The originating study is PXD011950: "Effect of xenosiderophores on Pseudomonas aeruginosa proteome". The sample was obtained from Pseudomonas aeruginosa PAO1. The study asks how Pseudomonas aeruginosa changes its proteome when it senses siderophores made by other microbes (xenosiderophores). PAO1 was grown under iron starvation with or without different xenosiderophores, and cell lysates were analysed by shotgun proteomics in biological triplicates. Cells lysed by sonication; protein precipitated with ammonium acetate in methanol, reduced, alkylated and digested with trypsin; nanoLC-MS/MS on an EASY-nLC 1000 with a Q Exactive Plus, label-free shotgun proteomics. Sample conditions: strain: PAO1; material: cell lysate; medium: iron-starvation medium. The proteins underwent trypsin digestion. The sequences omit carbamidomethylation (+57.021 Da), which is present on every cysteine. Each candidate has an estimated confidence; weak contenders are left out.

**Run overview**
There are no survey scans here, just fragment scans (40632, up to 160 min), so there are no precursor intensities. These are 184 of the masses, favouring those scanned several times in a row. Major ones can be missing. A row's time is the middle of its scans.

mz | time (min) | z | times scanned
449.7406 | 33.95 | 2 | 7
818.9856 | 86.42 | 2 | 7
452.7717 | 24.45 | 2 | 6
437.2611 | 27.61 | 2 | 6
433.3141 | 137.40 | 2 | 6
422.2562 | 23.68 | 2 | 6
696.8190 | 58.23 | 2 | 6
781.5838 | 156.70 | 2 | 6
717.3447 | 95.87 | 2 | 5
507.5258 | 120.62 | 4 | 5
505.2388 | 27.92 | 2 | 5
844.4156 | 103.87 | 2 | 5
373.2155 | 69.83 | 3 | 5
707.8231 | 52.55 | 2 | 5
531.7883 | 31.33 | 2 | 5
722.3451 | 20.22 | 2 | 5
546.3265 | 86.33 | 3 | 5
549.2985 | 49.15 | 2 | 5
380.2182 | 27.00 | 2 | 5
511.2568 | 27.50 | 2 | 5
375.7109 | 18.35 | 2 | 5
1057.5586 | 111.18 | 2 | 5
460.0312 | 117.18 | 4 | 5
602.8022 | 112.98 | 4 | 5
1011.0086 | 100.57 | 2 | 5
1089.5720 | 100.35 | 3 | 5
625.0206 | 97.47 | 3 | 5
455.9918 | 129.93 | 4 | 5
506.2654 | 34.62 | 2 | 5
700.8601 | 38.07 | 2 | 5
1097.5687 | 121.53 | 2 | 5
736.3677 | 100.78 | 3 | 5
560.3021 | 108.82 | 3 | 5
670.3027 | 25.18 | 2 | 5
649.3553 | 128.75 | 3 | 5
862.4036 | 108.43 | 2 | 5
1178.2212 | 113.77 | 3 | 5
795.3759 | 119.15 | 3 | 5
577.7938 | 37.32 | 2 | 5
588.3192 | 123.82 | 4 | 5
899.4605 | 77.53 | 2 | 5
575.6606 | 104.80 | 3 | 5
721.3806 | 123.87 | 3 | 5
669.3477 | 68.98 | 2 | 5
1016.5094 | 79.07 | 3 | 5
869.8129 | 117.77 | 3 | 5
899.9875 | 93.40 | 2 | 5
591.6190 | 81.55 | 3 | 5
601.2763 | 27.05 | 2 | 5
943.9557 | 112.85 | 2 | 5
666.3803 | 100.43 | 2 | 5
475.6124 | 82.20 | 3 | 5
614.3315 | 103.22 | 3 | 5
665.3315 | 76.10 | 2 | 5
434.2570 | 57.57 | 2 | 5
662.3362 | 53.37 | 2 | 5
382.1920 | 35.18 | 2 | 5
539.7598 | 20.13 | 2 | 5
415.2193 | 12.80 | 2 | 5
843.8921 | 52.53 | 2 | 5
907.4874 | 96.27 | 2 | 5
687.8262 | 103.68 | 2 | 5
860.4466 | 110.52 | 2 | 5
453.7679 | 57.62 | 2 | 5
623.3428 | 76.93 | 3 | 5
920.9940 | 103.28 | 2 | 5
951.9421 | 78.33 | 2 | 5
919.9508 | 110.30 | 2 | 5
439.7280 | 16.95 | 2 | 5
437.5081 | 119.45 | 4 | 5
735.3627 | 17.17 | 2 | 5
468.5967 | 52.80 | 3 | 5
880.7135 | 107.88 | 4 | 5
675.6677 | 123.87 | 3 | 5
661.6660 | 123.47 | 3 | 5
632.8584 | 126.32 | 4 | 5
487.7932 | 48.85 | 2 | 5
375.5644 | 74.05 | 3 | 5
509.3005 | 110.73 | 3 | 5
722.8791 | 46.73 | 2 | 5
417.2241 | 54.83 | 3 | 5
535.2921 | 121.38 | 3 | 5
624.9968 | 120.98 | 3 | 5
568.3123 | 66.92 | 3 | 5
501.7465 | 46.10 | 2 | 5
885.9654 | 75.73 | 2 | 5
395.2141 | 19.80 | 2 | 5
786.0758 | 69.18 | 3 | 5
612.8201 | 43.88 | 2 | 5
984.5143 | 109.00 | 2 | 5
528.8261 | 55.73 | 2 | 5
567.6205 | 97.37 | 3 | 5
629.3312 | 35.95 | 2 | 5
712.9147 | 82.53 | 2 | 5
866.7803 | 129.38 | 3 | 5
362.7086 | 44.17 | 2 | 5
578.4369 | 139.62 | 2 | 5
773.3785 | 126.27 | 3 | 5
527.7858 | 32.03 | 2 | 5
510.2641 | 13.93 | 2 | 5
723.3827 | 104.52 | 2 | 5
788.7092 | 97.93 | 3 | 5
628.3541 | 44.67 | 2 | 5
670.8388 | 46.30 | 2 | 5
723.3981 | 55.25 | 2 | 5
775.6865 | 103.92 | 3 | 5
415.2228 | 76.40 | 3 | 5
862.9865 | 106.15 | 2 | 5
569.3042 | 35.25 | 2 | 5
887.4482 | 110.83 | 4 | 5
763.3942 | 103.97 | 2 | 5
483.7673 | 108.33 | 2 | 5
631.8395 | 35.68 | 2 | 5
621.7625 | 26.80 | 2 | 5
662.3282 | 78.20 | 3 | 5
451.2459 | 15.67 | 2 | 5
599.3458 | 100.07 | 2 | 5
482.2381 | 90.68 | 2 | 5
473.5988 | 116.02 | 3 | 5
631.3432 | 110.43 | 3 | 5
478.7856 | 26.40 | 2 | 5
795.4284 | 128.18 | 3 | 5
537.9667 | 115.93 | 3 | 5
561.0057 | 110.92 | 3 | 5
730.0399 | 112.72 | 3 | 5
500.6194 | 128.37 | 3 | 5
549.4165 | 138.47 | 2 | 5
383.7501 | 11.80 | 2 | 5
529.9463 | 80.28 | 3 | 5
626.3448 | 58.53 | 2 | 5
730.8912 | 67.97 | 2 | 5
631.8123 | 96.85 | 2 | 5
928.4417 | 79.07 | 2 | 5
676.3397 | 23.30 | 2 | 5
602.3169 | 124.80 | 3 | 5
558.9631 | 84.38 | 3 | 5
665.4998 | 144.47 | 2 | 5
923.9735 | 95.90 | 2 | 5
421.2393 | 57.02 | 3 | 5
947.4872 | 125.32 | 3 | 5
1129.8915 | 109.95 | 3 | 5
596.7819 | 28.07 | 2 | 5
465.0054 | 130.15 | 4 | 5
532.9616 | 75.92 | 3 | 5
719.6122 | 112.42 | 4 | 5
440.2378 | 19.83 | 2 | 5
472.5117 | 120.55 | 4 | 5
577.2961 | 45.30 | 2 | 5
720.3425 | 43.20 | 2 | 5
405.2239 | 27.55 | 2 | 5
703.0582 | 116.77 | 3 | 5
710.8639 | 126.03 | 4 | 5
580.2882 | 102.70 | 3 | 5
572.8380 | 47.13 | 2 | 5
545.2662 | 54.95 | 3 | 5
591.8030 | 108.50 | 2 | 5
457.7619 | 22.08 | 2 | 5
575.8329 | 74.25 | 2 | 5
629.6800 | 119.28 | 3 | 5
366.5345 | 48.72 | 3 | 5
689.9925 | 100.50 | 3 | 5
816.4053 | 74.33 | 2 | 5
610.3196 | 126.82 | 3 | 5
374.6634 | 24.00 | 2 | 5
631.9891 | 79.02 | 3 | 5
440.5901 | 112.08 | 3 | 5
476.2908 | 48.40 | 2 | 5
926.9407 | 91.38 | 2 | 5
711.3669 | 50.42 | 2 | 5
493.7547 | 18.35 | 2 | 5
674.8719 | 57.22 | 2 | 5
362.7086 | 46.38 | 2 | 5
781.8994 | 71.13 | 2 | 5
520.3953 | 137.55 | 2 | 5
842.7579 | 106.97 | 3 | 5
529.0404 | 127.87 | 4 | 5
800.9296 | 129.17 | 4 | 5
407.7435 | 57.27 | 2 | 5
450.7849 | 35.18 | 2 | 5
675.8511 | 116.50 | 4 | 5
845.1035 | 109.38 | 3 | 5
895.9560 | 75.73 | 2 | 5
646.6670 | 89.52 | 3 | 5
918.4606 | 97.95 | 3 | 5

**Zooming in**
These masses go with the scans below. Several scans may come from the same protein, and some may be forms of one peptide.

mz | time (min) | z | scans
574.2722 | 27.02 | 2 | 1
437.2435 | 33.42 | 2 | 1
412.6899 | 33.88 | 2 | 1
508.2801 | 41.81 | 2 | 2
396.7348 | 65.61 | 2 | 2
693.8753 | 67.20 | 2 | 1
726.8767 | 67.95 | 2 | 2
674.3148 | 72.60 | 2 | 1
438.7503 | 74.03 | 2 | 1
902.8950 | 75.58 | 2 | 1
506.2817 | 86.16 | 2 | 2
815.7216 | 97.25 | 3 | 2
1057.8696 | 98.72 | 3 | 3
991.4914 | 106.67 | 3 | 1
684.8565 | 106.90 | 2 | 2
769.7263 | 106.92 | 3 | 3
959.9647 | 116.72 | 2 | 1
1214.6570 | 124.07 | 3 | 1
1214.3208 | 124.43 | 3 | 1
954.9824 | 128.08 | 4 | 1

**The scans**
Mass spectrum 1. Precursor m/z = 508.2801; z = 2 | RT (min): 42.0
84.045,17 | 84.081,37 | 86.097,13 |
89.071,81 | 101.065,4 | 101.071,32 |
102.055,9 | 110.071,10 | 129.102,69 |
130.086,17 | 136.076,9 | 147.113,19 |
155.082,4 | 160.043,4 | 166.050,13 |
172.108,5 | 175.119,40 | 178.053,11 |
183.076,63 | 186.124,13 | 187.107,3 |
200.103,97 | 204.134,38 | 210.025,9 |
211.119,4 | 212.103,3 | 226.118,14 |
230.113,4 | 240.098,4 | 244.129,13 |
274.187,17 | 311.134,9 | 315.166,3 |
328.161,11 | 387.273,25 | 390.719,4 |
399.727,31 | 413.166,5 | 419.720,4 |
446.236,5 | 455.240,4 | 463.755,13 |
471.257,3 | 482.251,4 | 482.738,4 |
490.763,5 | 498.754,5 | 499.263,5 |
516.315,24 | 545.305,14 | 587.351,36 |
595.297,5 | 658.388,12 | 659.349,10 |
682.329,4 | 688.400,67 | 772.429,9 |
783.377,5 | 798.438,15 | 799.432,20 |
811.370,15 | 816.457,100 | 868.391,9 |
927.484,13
Best match: AQQTAELVR - high, 99%
Source protein: Phosphohistidine phosphatase SixA (PA1616, Q9I3A6)
Fragment assignments:
84.045,imm E-H2O
86.097,imm L/I
101.071,imm Q
102.055,imm E
172.108,a2
175.119,y1
183.076,b2-NH3
200.103,b2
212.103,internal-QT-H2O
230.113,internal-QT
274.187,y2
311.134,b3-NH3
328.161,b3
387.273,y3
399.727,y7-H2O++
463.755,y8-H2O++
516.315,y4
587.351,y5
688.400,y6
798.438,y7-H2O
799.432,y7-NH3
816.457,y7
927.484,y8-NH3

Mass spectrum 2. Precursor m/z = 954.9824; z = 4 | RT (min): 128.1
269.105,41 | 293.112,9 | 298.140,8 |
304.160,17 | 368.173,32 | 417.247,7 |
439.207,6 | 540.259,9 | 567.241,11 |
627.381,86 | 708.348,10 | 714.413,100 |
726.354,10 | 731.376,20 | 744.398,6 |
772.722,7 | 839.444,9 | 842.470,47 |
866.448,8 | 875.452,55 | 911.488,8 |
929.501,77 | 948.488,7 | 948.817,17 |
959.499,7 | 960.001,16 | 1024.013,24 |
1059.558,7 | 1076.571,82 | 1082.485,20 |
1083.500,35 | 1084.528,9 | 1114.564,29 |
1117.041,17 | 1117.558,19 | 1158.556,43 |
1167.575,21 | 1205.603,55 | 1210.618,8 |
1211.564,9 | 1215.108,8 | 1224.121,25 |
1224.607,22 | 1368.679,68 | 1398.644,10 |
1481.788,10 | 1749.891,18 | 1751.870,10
Best match: no reliable match
Some peaks fit a peptide that may have been co-isolated: MHVATSVIEDQPLRATPAEGETLYEFSQSPLLER, charge 4, m/z 954.48; its peaks: b2 269.105, y2 304.160, b3 368.173, y3 417.247, b5 540.259, y5 627.381, y6 714.413, b8 839.444, y7 842.470, y8 929.501, y9 1076.571, y11 1368.679, b16 1749.891

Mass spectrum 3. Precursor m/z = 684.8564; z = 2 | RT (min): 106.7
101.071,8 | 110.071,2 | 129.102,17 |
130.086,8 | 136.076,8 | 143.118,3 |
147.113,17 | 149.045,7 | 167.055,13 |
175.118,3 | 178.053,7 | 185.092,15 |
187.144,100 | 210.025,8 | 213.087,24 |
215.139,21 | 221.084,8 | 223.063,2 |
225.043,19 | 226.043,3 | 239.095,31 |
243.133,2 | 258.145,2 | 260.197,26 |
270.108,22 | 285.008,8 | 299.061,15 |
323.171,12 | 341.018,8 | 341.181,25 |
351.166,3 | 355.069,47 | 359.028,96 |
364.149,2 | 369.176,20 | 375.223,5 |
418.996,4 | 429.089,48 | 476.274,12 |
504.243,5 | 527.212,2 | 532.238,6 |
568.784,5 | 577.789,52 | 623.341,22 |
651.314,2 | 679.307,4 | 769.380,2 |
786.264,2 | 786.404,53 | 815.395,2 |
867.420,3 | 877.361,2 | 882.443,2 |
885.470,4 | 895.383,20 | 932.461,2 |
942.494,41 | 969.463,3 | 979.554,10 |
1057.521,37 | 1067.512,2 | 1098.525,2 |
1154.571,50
Best match: TLPDGVYFTDLK - high, 99%
Source protein: Chaperone protein DnaK (dnaK, A0A3M5EWU7)
Fragment assignments:
129.102,y1-H2O
130.086,y1-NH3
136.076,imm Y
147.113,y1
185.092,internal-PD-CO
187.144,a2
213.087,internal-PD
215.139,b2
260.197,y2
270.108,internal-PDG
364.149,internal-FTD
369.176,internal-PDGV
375.223,y3
476.274,y4
527.212,internal-YFTD
532.238,internal-PDGVY
568.784,y10-H2O++
577.789,y10++
623.341,y5
679.307,internal-PDGVYF
769.380,y6-NH3
786.404,y6
885.470,y7
942.494,y8
1057.521,y9
1154.571,y10

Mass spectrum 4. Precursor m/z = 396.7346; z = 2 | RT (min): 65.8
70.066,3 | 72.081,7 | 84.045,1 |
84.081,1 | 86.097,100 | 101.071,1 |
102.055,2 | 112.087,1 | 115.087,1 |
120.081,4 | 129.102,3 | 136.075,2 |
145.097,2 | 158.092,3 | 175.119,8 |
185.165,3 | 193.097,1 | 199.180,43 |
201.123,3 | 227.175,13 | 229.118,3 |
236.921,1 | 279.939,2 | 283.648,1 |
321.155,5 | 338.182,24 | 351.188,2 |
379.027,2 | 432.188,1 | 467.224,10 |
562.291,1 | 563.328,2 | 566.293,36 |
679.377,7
Best match: LLNFSAK - low, 60%
Source protein: Alkaline phosphatase family protein (GUL26_32810, A0A7S6C6X8), if the peptide is right
Fragment assignments:
84.081,imm K-NH3
86.097,imm L/I
120.081,imm F
129.102,y1-H2O
199.180,a2
201.123,y2-NH3
227.175,b2
283.648,y5++
566.293,y5
679.377,y6

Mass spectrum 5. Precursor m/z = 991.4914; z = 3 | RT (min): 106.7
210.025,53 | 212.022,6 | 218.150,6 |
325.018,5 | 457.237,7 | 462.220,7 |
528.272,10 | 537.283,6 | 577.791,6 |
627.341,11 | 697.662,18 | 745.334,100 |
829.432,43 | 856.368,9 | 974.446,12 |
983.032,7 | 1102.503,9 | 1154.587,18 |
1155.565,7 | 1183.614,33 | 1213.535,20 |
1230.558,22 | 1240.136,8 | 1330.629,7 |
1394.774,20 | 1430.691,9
Best match: AVTQGAVDQANVFQLTVQQTQPGEEDAK - fairly high, 90%
Source protein: Chaperone protein DnaK (dnaK, A0A3M5EWU7)
Fragment assignments:
218.150,y2
457.237,b5
462.220,y4
528.272,b6
627.341,b7
745.334,y7
856.368,y8-NH3
974.446,y9
1102.503,y10
1154.587,b12
1213.535,y11-NH3
1230.558,y11
1430.691,y13

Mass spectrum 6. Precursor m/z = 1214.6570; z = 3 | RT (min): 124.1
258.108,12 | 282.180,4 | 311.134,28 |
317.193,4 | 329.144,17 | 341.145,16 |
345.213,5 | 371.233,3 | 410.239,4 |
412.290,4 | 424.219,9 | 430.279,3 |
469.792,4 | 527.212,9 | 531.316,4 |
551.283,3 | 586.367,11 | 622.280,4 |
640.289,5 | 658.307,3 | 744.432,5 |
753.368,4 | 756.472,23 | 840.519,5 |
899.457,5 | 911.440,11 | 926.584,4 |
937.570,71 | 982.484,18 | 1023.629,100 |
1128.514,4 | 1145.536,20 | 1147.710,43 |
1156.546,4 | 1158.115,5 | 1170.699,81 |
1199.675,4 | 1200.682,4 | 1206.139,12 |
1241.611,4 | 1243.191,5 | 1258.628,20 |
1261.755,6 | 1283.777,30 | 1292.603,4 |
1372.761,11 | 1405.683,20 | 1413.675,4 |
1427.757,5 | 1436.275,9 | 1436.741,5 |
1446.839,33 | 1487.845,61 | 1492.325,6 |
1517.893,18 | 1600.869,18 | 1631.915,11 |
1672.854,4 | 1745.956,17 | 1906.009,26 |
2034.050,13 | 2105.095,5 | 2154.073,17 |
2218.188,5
Best match: EQALSELQEQSGLGEALKELPENPLPPVISVTPK with an M+1 precursor - fairly high, 90%
Source protein: Cell division protein FtsX (ftsX, Q9I6B9)
Fragment assignments:
258.108,b2
311.134,b3-H2O
329.144,b3
341.145,internal-PEN
345.213,y3
424.219,b4-H2O
531.316,y5
551.283,internal-PENPL
640.289,b6-H2O
658.307,b6
744.432,y14++
753.368,b7-H2O
840.519,y8
899.457,b8
937.570,y9
1147.710,y11
1156.546,b10
1199.675,y23++
1243.191,y24++
1261.755,y12
1372.761,y13-H2O
1413.675,b13
1487.845,y14
1492.325,y28++
2154.073,b20

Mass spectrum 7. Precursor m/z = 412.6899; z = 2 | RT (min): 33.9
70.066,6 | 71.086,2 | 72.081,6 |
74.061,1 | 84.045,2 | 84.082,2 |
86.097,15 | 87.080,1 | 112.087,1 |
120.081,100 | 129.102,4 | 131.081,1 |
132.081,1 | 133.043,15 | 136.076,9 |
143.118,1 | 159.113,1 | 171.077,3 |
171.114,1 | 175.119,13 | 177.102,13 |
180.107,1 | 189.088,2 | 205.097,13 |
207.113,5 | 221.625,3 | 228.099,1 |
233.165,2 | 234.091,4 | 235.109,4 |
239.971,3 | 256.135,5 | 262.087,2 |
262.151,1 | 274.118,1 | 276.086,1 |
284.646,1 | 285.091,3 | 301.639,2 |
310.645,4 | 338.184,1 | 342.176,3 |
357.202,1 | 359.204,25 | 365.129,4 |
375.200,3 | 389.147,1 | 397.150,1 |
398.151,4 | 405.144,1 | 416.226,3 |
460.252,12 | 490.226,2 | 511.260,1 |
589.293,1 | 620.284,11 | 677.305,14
Best match: FGCTPSR - high, 99%
Source protein: HTH-type transcriptional regulator ExsA (exsA, P26993)
Fragment assignments:
70.066,imm P
74.061,imm T
112.087,imm R-NH3
120.081,imm F
133.043,imm C(cam)
175.119,y1
177.102,a2
205.097,b2
221.625,y4-H2O++
234.091,internal-CT-CO
262.087,internal-CT
262.151,y2
301.639,y5-H2O++
310.645,y5++
342.176,y3-NH3
359.204,y3
365.129,b3
460.252,y4
620.284,y5
677.305,y6

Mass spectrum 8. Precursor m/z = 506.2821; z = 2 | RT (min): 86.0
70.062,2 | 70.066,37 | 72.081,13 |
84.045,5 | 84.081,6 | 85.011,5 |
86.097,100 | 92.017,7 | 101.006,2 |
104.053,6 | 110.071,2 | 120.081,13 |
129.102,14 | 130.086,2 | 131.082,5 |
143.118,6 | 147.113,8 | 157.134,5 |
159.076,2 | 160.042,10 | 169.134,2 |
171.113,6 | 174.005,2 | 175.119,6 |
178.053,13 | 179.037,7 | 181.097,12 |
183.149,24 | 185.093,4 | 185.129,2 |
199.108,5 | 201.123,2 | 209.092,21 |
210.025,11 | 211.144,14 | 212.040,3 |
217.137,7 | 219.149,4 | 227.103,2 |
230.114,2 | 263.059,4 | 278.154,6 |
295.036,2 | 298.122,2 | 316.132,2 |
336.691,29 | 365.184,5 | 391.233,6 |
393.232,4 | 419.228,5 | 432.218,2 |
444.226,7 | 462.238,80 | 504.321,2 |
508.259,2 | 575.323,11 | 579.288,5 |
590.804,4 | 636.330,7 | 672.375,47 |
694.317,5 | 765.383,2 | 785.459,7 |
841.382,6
Best match: EPLPLPSMK - high, 99%
Source protein: Thymidylate synthase (thyA, Q9I6F1)
Fragment assignments:
70.066,imm P
84.045,imm E-H2O
84.081,imm K-NH3
86.097,imm L/I
104.053,imm M
129.102,y1-H2O
130.086,y1-NH3
147.113,y1
183.149,internal-PL-CO
185.093,internal-PS
199.108,a2
209.092,b2-H2O
211.144,internal-PL
227.103,b2
278.154,y2
298.122,internal-PSM-H2O
316.132,internal-PSM
336.691,y6++
365.184,y3
393.232,y7++
419.228,b4-H2O
444.226,y4-H2O
462.238,y4
575.323,y5
672.375,y6
785.459,y7

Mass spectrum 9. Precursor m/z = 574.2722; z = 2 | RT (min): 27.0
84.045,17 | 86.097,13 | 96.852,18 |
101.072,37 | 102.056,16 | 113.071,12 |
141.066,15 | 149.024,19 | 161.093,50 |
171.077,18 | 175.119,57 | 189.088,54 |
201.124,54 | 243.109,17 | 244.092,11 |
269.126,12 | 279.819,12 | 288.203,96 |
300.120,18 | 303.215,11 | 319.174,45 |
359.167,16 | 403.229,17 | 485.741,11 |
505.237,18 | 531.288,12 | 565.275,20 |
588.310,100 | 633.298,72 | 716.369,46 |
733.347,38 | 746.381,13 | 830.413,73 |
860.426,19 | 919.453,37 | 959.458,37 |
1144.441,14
Best match: TSENQGQDLR - high, 99%
Source protein: Cell division protein FtsX (ftsX, Q9I6B9)
Fragment assignments:
84.045,imm E-H2O
86.097,imm L/I
101.072,imm Q
102.056,imm E
161.093,a2
171.077,b2-H2O
175.119,y1
189.088,b2
243.109,internal-NQ
244.092,internal-EN
288.203,y2
300.120,b3-H2O
403.229,y3
531.288,y4
588.310,y5
716.369,y6
830.413,y7
959.458,y8
Probably co-isolated: GTQNIQADGSR, charge 2, m/z 573.78; its peaks: y3 319.174, y5 505.237, y6 633.298, y7 746.381, y8 860.426

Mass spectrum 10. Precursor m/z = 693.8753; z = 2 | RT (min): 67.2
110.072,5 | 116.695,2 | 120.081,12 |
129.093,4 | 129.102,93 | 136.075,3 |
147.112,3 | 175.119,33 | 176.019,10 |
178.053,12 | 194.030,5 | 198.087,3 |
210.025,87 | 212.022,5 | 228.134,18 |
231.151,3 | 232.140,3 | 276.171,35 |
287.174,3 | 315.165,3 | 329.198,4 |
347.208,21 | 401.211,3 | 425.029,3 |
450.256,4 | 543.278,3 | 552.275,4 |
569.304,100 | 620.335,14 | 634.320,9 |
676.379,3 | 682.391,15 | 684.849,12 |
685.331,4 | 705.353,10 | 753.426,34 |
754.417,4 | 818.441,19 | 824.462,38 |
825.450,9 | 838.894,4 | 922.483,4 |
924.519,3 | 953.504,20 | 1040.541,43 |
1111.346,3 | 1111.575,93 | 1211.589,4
Best match: FKASEAAIPAPER - high, 99%
Source protein: Isochorismate pyruvate lyase (pchB, Q51507)
Fragment assignments:
120.081,imm F
175.119,y1
276.171,b2
287.174,internal-KAS
329.198,b3-H2O
347.208,b3
401.211,y3
552.275,y5-NH3
569.304,y5
620.335,y12++
634.320,b6
682.391,y6
705.353,b7
753.426,y7
818.441,b8
824.462,y8
953.504,y9
1040.541,y10
1111.575,y11

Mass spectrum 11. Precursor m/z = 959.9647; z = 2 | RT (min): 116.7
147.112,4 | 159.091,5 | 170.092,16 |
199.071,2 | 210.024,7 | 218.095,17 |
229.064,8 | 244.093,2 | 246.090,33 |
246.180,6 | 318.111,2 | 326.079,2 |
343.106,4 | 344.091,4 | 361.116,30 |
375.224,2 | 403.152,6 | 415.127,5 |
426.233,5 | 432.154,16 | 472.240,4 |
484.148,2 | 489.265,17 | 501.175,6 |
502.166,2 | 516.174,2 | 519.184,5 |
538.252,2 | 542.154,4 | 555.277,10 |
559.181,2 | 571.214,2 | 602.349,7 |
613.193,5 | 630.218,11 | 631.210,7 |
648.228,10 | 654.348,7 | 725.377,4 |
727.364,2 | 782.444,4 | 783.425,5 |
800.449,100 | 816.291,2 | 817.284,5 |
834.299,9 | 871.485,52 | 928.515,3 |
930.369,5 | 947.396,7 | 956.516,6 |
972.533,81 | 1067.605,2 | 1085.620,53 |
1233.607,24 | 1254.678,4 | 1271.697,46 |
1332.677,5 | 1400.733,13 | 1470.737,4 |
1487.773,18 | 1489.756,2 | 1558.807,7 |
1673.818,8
Best match: NMDASEWLTAPTLNEVK - high, 99%
Source protein: Chaperone protein DnaK (dnaK, A0A3M5EWU7)
Fragment assignments:
147.112,y1
159.091,imm W
218.095,a2
229.064,b2-NH3
244.093,internal-NE
246.090,b2
246.180,y2
318.111,internal-MDA
343.106,b3-H2O
344.091,b3-NH3
361.116,b3
375.224,y3
415.127,b4-NH3
426.233,internal-PTLN
432.154,b4
472.240,y4-NH3
489.265,y4
501.175,b5-H2O
519.184,b5
555.277,internal-PTLNE
602.349,y5
630.218,b6-H2O
648.228,b6
654.348,internal-PTLNEV
782.444,y7-H2O
783.425,y7-NH3
800.449,y7
816.291,b7-H2O
817.284,b7-NH3
834.299,b7
871.485,y8
930.369,b8-NH3
947.396,b8
972.533,y9
1067.605,y10-H2O
1085.620,y10
1254.678,y11-NH3
1271.697,y11
1400.733,y12
1470.737,y13-NH3
1487.773,y13
1558.807,y14
1673.818,y15

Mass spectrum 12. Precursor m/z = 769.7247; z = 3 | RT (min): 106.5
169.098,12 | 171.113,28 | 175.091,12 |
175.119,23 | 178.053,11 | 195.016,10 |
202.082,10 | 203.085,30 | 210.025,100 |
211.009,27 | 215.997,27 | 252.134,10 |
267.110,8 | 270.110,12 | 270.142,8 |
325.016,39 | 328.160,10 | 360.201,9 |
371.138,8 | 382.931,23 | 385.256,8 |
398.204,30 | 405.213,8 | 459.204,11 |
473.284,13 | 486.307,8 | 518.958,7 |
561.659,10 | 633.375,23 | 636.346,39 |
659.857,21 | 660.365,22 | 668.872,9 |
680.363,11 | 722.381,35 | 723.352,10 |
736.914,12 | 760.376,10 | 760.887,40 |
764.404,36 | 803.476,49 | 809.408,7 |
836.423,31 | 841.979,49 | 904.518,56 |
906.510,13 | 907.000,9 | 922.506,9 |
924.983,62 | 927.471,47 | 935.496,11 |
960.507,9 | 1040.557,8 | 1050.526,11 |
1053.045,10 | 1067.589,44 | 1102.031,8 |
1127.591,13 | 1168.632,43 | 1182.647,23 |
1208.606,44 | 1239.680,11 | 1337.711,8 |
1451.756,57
Best match: MAANAPGDKPAGVSIYQYLANR - high, 99%
Source protein: Homogentisate 1,2-dioxygenase (hmgA, Q9X4G0)
Fragment assignments:
175.091,a2
175.119,y1
203.085,b2
270.110,internal-PGD
328.160,internal-AANA
360.201,y3
371.138,b4-NH3
398.204,internal-PGDK
405.213,internal-IYQ
459.204,b5
473.284,y4
636.346,y5
764.404,y6
836.423,b17++
924.983,y17++
927.471,y7
960.507,y18++
1040.557,y8
1053.045,y20++
1127.591,y9
1451.756,y13

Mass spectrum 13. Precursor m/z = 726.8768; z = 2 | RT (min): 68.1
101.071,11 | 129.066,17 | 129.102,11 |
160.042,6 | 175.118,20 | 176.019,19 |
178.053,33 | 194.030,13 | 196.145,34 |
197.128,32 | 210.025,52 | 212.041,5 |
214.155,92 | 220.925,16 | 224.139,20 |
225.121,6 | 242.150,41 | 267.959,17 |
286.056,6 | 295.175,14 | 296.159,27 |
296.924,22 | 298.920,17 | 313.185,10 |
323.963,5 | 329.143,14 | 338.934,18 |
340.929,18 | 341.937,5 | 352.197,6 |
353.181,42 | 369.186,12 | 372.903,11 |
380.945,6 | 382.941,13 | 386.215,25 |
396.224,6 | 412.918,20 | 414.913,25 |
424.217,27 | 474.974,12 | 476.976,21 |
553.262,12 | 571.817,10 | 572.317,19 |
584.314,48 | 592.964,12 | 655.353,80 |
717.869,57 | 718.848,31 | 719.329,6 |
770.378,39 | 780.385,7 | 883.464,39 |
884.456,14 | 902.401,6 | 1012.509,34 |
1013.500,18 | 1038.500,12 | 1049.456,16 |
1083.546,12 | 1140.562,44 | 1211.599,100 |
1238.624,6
Best match: QIAGAELDAPTPNR - high, 99%
Source protein: Homogentisate 1,2-dioxygenase (hmgA, Q9X4G0)
Fragment assignments:
101.071,a1
129.066,internal-AG
175.118,y1
214.155,a2
224.139,b2-H2O
225.121,b2-NH3
242.150,b2
295.175,b3-H2O
296.159,b3-NH3
313.185,b3
329.143,internal-AGAE
352.197,b4-H2O
353.181,b4-NH3
369.186,y3-NH3
386.215,y3
424.217,b5-NH3
553.262,b6-NH3
584.314,y5
655.353,y6
717.869,precursor-H2O++
770.378,y7
780.385,b8-H2O
883.464,y8
1012.509,y9
1083.546,y10
1140.562,y11
1211.599,y12

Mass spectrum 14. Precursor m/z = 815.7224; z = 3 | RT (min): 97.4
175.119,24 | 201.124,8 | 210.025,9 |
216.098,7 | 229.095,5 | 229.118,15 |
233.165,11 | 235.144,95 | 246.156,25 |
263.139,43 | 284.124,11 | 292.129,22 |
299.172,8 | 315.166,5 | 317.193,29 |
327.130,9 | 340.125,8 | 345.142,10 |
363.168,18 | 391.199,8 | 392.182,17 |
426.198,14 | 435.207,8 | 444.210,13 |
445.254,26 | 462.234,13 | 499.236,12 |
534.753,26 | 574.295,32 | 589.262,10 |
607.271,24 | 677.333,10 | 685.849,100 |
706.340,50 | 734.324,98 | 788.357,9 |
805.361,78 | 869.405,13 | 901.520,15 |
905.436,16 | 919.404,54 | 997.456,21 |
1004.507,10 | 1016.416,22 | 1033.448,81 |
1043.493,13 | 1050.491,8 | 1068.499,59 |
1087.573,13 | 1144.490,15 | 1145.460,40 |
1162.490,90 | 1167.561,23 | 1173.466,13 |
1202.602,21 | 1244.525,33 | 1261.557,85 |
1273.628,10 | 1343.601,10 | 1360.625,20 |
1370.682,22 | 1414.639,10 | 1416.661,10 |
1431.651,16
Best match: not identified

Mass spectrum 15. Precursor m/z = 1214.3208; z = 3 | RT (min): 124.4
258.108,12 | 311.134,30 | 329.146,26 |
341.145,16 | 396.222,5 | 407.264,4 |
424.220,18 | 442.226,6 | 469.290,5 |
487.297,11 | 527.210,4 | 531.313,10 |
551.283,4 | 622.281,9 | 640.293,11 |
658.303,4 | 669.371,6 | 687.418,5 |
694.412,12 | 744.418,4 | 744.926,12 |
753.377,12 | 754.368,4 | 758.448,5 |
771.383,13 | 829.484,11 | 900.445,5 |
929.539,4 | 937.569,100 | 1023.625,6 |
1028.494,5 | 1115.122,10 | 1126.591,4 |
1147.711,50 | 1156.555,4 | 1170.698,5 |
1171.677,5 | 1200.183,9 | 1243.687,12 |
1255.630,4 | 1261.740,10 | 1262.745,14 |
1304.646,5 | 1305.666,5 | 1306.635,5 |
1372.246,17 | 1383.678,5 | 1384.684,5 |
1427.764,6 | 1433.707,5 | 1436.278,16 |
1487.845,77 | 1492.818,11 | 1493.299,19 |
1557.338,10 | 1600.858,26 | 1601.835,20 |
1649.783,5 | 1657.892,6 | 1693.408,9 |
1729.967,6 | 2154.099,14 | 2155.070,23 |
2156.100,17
Best match: EQALSELQEQSGLGEALKELPENPLPPVISVTPK - fairly high, 90%
Source protein: Cell division protein FtsX (ftsX, Q9I6B9)
Fragment assignments:
258.108,b2
311.134,b3-H2O
329.146,b3
341.145,internal-PEN
407.264,internal-LPPV
424.220,b4-H2O
442.226,b4
469.290,y9++
531.313,y5
551.283,internal-PENPL
640.293,b6-H2O
658.303,b6
744.418,y14++
753.377,b7-H2O
754.368,b7-NH3
771.383,b7
929.539,y17++
937.569,y9
1028.494,b9
1147.711,y11
1156.555,b10
1261.740,y12
1262.745,y12 13C
1487.845,y14
1729.967,y16
2154.099,b20

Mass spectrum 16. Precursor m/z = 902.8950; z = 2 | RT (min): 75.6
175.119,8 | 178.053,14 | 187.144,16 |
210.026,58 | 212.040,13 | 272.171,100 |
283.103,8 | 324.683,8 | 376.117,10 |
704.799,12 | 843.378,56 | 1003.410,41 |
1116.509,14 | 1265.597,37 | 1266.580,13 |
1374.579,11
Best match: TLSEEELCPQCADPR - fairly high, 90%
Source protein: Recombination protein RecR (recR, Q9I3H9)
Fragment assignments:
175.119,y1
187.144,a2
272.171,y2
843.378,y7
1003.410,y8
1374.579,y11

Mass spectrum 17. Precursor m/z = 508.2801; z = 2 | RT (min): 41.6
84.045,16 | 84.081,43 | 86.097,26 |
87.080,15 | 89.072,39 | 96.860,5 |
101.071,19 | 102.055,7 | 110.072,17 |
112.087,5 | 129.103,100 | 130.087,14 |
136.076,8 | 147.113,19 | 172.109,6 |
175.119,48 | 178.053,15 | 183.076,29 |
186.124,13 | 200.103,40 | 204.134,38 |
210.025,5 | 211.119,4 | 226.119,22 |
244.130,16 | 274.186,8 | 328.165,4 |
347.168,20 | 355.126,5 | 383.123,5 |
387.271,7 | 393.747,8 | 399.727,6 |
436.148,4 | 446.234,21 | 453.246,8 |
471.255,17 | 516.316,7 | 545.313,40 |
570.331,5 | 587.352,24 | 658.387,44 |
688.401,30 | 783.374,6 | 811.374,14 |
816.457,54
The same precursor as scan 1 and at about the same time. Shared peaks include that scan's b3, y1, y2, y3, y4, y5, y6 and y7.
Best match: AQQTAELVR - high, 99%
Source protein: Phosphohistidine phosphatase SixA (PA1616, Q9I3A6)
Fragment assignments:
84.045,imm E-H2O
86.097,imm L/I
101.071,imm Q
102.055,imm E
112.087,imm R-NH3
172.109,a2
175.119,y1
183.076,b2-NH3
200.103,b2
274.186,y2
328.165,b3
387.271,y3
399.727,y7-H2O++
516.316,y4
570.331,y5-NH3
587.352,y5
688.401,y6
816.457,y7

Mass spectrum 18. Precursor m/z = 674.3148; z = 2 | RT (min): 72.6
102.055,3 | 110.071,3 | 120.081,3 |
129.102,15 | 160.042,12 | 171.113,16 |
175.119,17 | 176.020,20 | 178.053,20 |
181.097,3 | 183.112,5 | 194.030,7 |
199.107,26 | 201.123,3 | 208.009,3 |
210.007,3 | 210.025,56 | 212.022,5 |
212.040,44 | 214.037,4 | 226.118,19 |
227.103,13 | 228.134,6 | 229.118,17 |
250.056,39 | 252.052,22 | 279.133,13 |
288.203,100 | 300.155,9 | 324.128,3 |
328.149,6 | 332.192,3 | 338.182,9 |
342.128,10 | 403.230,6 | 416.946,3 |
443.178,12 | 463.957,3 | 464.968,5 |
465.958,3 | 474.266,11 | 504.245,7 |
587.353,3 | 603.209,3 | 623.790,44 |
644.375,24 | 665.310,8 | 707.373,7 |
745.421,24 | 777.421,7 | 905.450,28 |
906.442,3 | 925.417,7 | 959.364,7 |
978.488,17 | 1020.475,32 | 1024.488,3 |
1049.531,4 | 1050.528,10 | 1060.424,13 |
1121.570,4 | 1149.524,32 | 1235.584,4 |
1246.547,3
Best match: TPEDCTGLADIR - high, 99%
Source protein: Isochorismate pyruvate lyase (pchB, Q51507)
Fragment assignments:
102.055,imm E
171.113,a2
175.119,y1
181.097,b2-H2O
199.107,b2
201.123,internal-DI-CO
227.103,internal-PE
229.118,internal-DI
288.203,y2
300.155,a3
328.149,b3
342.128,internal-PED
403.230,y3
443.178,b4
474.266,y4
587.353,y5
603.209,b5
623.790,y11++
644.375,y6
665.310,precursor-H2O++
745.421,y7
905.450,y8
1020.475,y9
1060.424,b10
1149.524,y10

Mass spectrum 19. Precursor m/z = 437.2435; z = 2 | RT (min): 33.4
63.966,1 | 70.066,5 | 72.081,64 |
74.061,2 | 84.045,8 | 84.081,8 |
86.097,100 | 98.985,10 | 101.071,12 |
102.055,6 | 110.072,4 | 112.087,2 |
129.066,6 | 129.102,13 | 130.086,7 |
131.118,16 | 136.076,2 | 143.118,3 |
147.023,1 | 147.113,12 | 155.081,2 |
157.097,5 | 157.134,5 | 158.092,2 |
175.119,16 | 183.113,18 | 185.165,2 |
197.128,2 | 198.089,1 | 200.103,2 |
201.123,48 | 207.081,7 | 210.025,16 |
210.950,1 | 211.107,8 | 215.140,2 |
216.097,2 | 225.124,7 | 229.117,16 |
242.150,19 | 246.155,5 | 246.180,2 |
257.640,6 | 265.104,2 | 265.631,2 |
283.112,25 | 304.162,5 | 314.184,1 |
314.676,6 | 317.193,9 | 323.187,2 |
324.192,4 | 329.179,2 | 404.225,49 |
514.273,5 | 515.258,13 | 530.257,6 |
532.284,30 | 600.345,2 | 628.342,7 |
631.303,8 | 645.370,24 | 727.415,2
Best match: EVLQSAAR - high, 99%
Source protein: Phosphohistidine phosphatase SixA (PA1616, Q9I3A6)
Fragment assignments:
72.081,imm V
84.045,imm E-H2O
86.097,imm L/I
101.071,imm Q
102.055,a1
112.087,imm R-NH3
158.092,y1-NH3
175.119,y1
198.089,internal-QS-H2O
201.123,a2
211.107,b2-H2O
216.097,internal-QS
229.117,b2
242.150,internal-LQ
246.155,y2
257.640,y5-H2O++
314.184,y6-H2O++
314.676,y6-NH3++
317.193,y3
323.187,y6++
324.192,b3-H2O
329.179,internal-LQS
404.225,y4
514.273,y5-H2O
515.258,y5-NH3
532.284,y5
645.370,y6
727.415,y7-NH3

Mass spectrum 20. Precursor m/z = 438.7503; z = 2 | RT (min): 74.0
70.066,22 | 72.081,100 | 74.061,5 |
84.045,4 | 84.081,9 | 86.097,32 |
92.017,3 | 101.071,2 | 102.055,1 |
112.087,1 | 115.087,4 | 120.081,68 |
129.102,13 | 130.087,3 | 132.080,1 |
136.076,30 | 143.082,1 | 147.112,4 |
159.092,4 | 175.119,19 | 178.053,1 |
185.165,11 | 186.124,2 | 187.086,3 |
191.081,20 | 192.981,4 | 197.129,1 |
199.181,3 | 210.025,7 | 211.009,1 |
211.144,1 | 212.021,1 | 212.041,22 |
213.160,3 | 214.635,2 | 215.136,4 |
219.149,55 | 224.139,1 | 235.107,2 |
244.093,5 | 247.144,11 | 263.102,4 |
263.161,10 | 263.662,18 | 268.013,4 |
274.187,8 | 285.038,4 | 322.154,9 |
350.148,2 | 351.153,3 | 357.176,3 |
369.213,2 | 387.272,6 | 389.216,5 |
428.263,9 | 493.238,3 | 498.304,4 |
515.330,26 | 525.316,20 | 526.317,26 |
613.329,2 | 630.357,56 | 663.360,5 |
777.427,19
Best match: VFDQLVR - high, 99%
Source protein: Chaperone protein DnaK (dnaK, A0A3M5EWU7)
Fragment assignments:
72.081,imm V
84.045,imm Q-NH3
86.097,imm L/I
101.071,imm Q
112.087,imm R-NH3
120.081,imm F
175.119,y1
185.165,internal-LV-CO
213.160,internal-LV
219.149,a2
235.107,internal-FD-CO
244.093,internal-DQ
247.144,b2
263.102,internal-FD
274.187,y2
357.176,internal-DQL
387.272,y3
389.216,y6++
498.304,y4-NH3
515.330,y4
613.329,y5-NH3
630.357,y5
777.427,y6

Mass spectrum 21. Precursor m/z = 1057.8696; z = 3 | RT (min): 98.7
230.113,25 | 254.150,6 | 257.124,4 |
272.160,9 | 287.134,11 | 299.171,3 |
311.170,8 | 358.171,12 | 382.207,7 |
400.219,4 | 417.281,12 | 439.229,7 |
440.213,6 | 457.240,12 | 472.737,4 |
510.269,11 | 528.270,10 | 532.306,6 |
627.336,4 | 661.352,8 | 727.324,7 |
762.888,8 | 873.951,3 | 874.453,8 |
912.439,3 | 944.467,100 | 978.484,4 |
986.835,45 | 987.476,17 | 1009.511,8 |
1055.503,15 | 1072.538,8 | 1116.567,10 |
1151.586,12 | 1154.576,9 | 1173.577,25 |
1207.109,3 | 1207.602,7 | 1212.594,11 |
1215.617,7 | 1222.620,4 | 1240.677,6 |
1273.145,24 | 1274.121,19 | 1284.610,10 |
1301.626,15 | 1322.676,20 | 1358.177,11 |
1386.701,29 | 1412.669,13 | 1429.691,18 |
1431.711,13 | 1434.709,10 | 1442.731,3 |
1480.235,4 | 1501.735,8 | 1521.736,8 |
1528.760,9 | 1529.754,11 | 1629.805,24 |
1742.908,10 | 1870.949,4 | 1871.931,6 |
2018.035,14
Relative to scan 5, this peptide measures about 199.13 Da heavier. The peaks in common include scan 5's b5, b6, b7 and b12. Moved by the same mass: scan 5's y2 to 417.281 (y4 here), y4 to 661.352 (y6 here), y7 to 944.467 (y9 here), y9 to 1173.577 (y11 here), y13 to 1629.805 (y15 here).
Best match: AVTQGAVDQANVFQLTVQQTQPGEEDAKAK - high, 99%
Source protein: Chaperone protein DnaK (dnaK, A0A3M5EWU7)
Fragment assignments:
230.113,internal-TQ
254.150,b3-H2O
257.124,internal-QQ
272.160,b3
287.134,internal-TQG
358.171,internal-QQT
382.207,b4-H2O
400.219,b4
417.281,y4
439.229,b5-H2O
440.213,b5-NH3
457.240,b5
472.737,y9++
510.269,b6-H2O
528.270,b6
532.306,y5
627.336,b7
661.352,y6
944.467,y9
1009.511,y18++
1055.503,b11
1072.538,y10
1151.586,y21++
1154.576,b12
1173.577,y11
1207.109,y22-NH3++
1207.602,y22-NH3++ 13C
1215.617,y22++
1273.145,y23++
1284.610,b13-NH3
1301.626,b13
1322.676,y24++
1358.177,y25++
1386.701,y26++
1412.669,b14-NH3
1429.691,b14
1528.760,y14
1529.754,y14 13C
1629.805,y15
1742.908,b17
1870.949,b18
2018.035,y18

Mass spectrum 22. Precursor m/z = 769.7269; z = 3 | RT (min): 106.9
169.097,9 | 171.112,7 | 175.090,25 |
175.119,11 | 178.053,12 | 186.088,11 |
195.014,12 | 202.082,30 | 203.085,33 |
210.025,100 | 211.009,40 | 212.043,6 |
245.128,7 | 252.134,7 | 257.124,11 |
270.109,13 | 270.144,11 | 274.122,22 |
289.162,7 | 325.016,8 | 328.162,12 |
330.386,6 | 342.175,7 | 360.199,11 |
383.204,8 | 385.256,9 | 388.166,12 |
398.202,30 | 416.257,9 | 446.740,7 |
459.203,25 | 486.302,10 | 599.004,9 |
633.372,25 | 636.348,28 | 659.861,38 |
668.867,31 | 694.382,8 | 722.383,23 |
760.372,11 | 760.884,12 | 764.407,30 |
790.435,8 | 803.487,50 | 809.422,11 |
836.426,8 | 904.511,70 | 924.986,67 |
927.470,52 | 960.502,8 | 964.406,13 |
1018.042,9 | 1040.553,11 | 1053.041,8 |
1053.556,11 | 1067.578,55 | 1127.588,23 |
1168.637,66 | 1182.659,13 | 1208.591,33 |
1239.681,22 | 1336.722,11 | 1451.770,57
Same precursor as scan 12 and at about the same time. Recurring here: scan 12's y6, y7, y8, y9, y13, y17++, y18++ and y20++.
Best match: MAANAPGDKPAGVSIYQYLANR - high, 99%
Source protein: Homogentisate 1,2-dioxygenase (hmgA, Q9X4G0)
Fragment assignments:
175.090,a2
175.119,y1
203.085,b2
257.124,internal-AAN
270.109,internal-PGD
274.122,b3
289.162,y2
328.162,internal-AANA
360.199,y3
388.166,b4
398.202,internal-PGDK
459.203,b5
636.348,y5
764.407,y6
790.435,y14++
924.986,y17++
927.470,y7
960.502,y18++
1040.553,y8
1053.041,y20++
1127.588,y9
1451.770,y13

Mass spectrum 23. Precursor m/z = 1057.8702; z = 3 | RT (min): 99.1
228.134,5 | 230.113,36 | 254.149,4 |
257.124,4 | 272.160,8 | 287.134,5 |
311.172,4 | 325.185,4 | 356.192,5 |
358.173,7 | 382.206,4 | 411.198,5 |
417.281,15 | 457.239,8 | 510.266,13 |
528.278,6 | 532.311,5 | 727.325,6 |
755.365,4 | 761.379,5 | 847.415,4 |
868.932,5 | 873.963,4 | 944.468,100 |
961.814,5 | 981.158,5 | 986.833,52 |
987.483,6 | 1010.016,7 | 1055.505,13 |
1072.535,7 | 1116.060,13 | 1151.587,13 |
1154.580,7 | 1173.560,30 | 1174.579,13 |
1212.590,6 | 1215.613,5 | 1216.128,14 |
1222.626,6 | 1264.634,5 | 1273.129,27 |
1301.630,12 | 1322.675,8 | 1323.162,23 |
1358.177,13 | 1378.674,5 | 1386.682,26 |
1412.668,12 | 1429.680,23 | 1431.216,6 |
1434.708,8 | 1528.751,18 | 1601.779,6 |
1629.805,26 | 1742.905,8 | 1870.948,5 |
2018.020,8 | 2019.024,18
Same precursor as scan 21 and at about the same time. Shared peaks include that scan's y15, y18, y21++, y22++, y23++, y24++, y25++ and y26++.
Best match: AVTQGAVDQANVFQLTVQQTQPGEEDAKAK - high, 99%
Source protein: Chaperone protein DnaK (dnaK, A0A3M5EWU7)
Fragment assignments:
228.134,internal-VQ
230.113,internal-TQ
254.149,b3-H2O
257.124,internal-QQ
272.160,b3
287.134,internal-TQG
356.192,internal-VQQ
358.173,internal-QQT
382.206,b4-H2O
417.281,y4
457.239,b5
510.266,b6-H2O
528.278,b6
532.311,y5
847.415,y8
944.468,y9
1055.505,b11
1072.535,y10
1116.060,y20++
1151.587,y21++
1154.580,b12
1173.560,y11
1215.613,y22++
1264.634,y23-NH3++
1273.129,y23++
1301.630,b13
1322.675,y24++
1358.177,y25++
1386.682,y26++
1412.668,b14-NH3
1528.751,y14
1629.805,y15
1742.905,b17
1870.948,b18
2018.020,y18
2019.024,y18 13C

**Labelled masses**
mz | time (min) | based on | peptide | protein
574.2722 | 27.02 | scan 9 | TSENQGQDLR | ftsX
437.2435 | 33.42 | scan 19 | EVLQSAAR | Phosphohistidine phosphatase SixA (Q9I3A6)
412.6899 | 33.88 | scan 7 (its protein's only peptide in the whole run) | FGCTPSR | exsA (rests on one peptide)
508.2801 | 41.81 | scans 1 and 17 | AQQTAELVR | Phosphohistidine phosphatase SixA (Q9I3A6)
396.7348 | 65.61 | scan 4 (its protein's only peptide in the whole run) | LLNFSAK (uncertain) | Alkaline phosphatase family protein (A0A7S6C6X8), if the peptide is right (rests on one peptide)
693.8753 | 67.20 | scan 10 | FKASEAAIPAPER | pchB
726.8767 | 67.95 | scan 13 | QIAGAELDAPTPNR | hmgA
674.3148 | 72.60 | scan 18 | TPEDCTGLADIR | pchB
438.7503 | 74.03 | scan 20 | VFDQLVR | dnaK
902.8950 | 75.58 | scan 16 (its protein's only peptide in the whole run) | TLSEEELCPQCADPR | recR (rests on one peptide)
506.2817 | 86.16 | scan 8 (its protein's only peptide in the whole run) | EPLPLPSMK | thyA (rests on one peptide)
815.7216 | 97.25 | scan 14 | not assigned | -
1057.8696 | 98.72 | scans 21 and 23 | AVTQGAVDQANVFQLTVQQTQPGEEDAKAK | dnaK
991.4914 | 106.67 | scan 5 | AVTQGAVDQANVFQLTVQQTQPGEEDAK | dnaK
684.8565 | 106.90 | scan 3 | TLPDGVYFTDLK | dnaK
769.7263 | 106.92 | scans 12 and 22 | MAANAPGDKPAGVSIYQYLANR | hmgA
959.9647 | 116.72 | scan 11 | NMDASEWLTAPTLNEVK | dnaK
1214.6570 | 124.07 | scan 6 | EQALSELQEQSGLGEALKELPENPLPPVISVTPK with an M+1 precursor | ftsX
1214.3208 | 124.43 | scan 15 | EQALSELQEQSGLGEALKELPENPLPPVISVTPK | ftsX
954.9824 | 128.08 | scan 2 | not assigned | -

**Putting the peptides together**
- Scans 1, 17 and 19: 2 peptides of Phosphohistidine phosphatase SixA (PA1616, Q9I3A6). These scans cover residues 30-37 and 54-62 of its 154 residues.
- Scans 3, 5, 11, 20, 21 and 23: 5 peptides of Chaperone protein DnaK (dnaK, A0A3M5EWU7). These scans cover residues 639-657 and 681-727 of its 736 residues.
- Scans 6, 9 and 15: 2 peptides of Cell division protein FtsX (ftsX, Q9I6B9). These scans cover residues 104-113 and 131-164 of its 335 residues.
- Scans 10 and 18: 2 peptides of Isochorismate pyruvate lyase (pchB, Q51507). These scans cover residues 3-14 and 41-53 of its 101 residues.
- Scans 12, 13 and 22: 2 peptides of Homogentisate 1,2-dioxygenase (hmgA, Q9X4G0). These scans cover residues 81-94 and 116-137 of its 432 residues.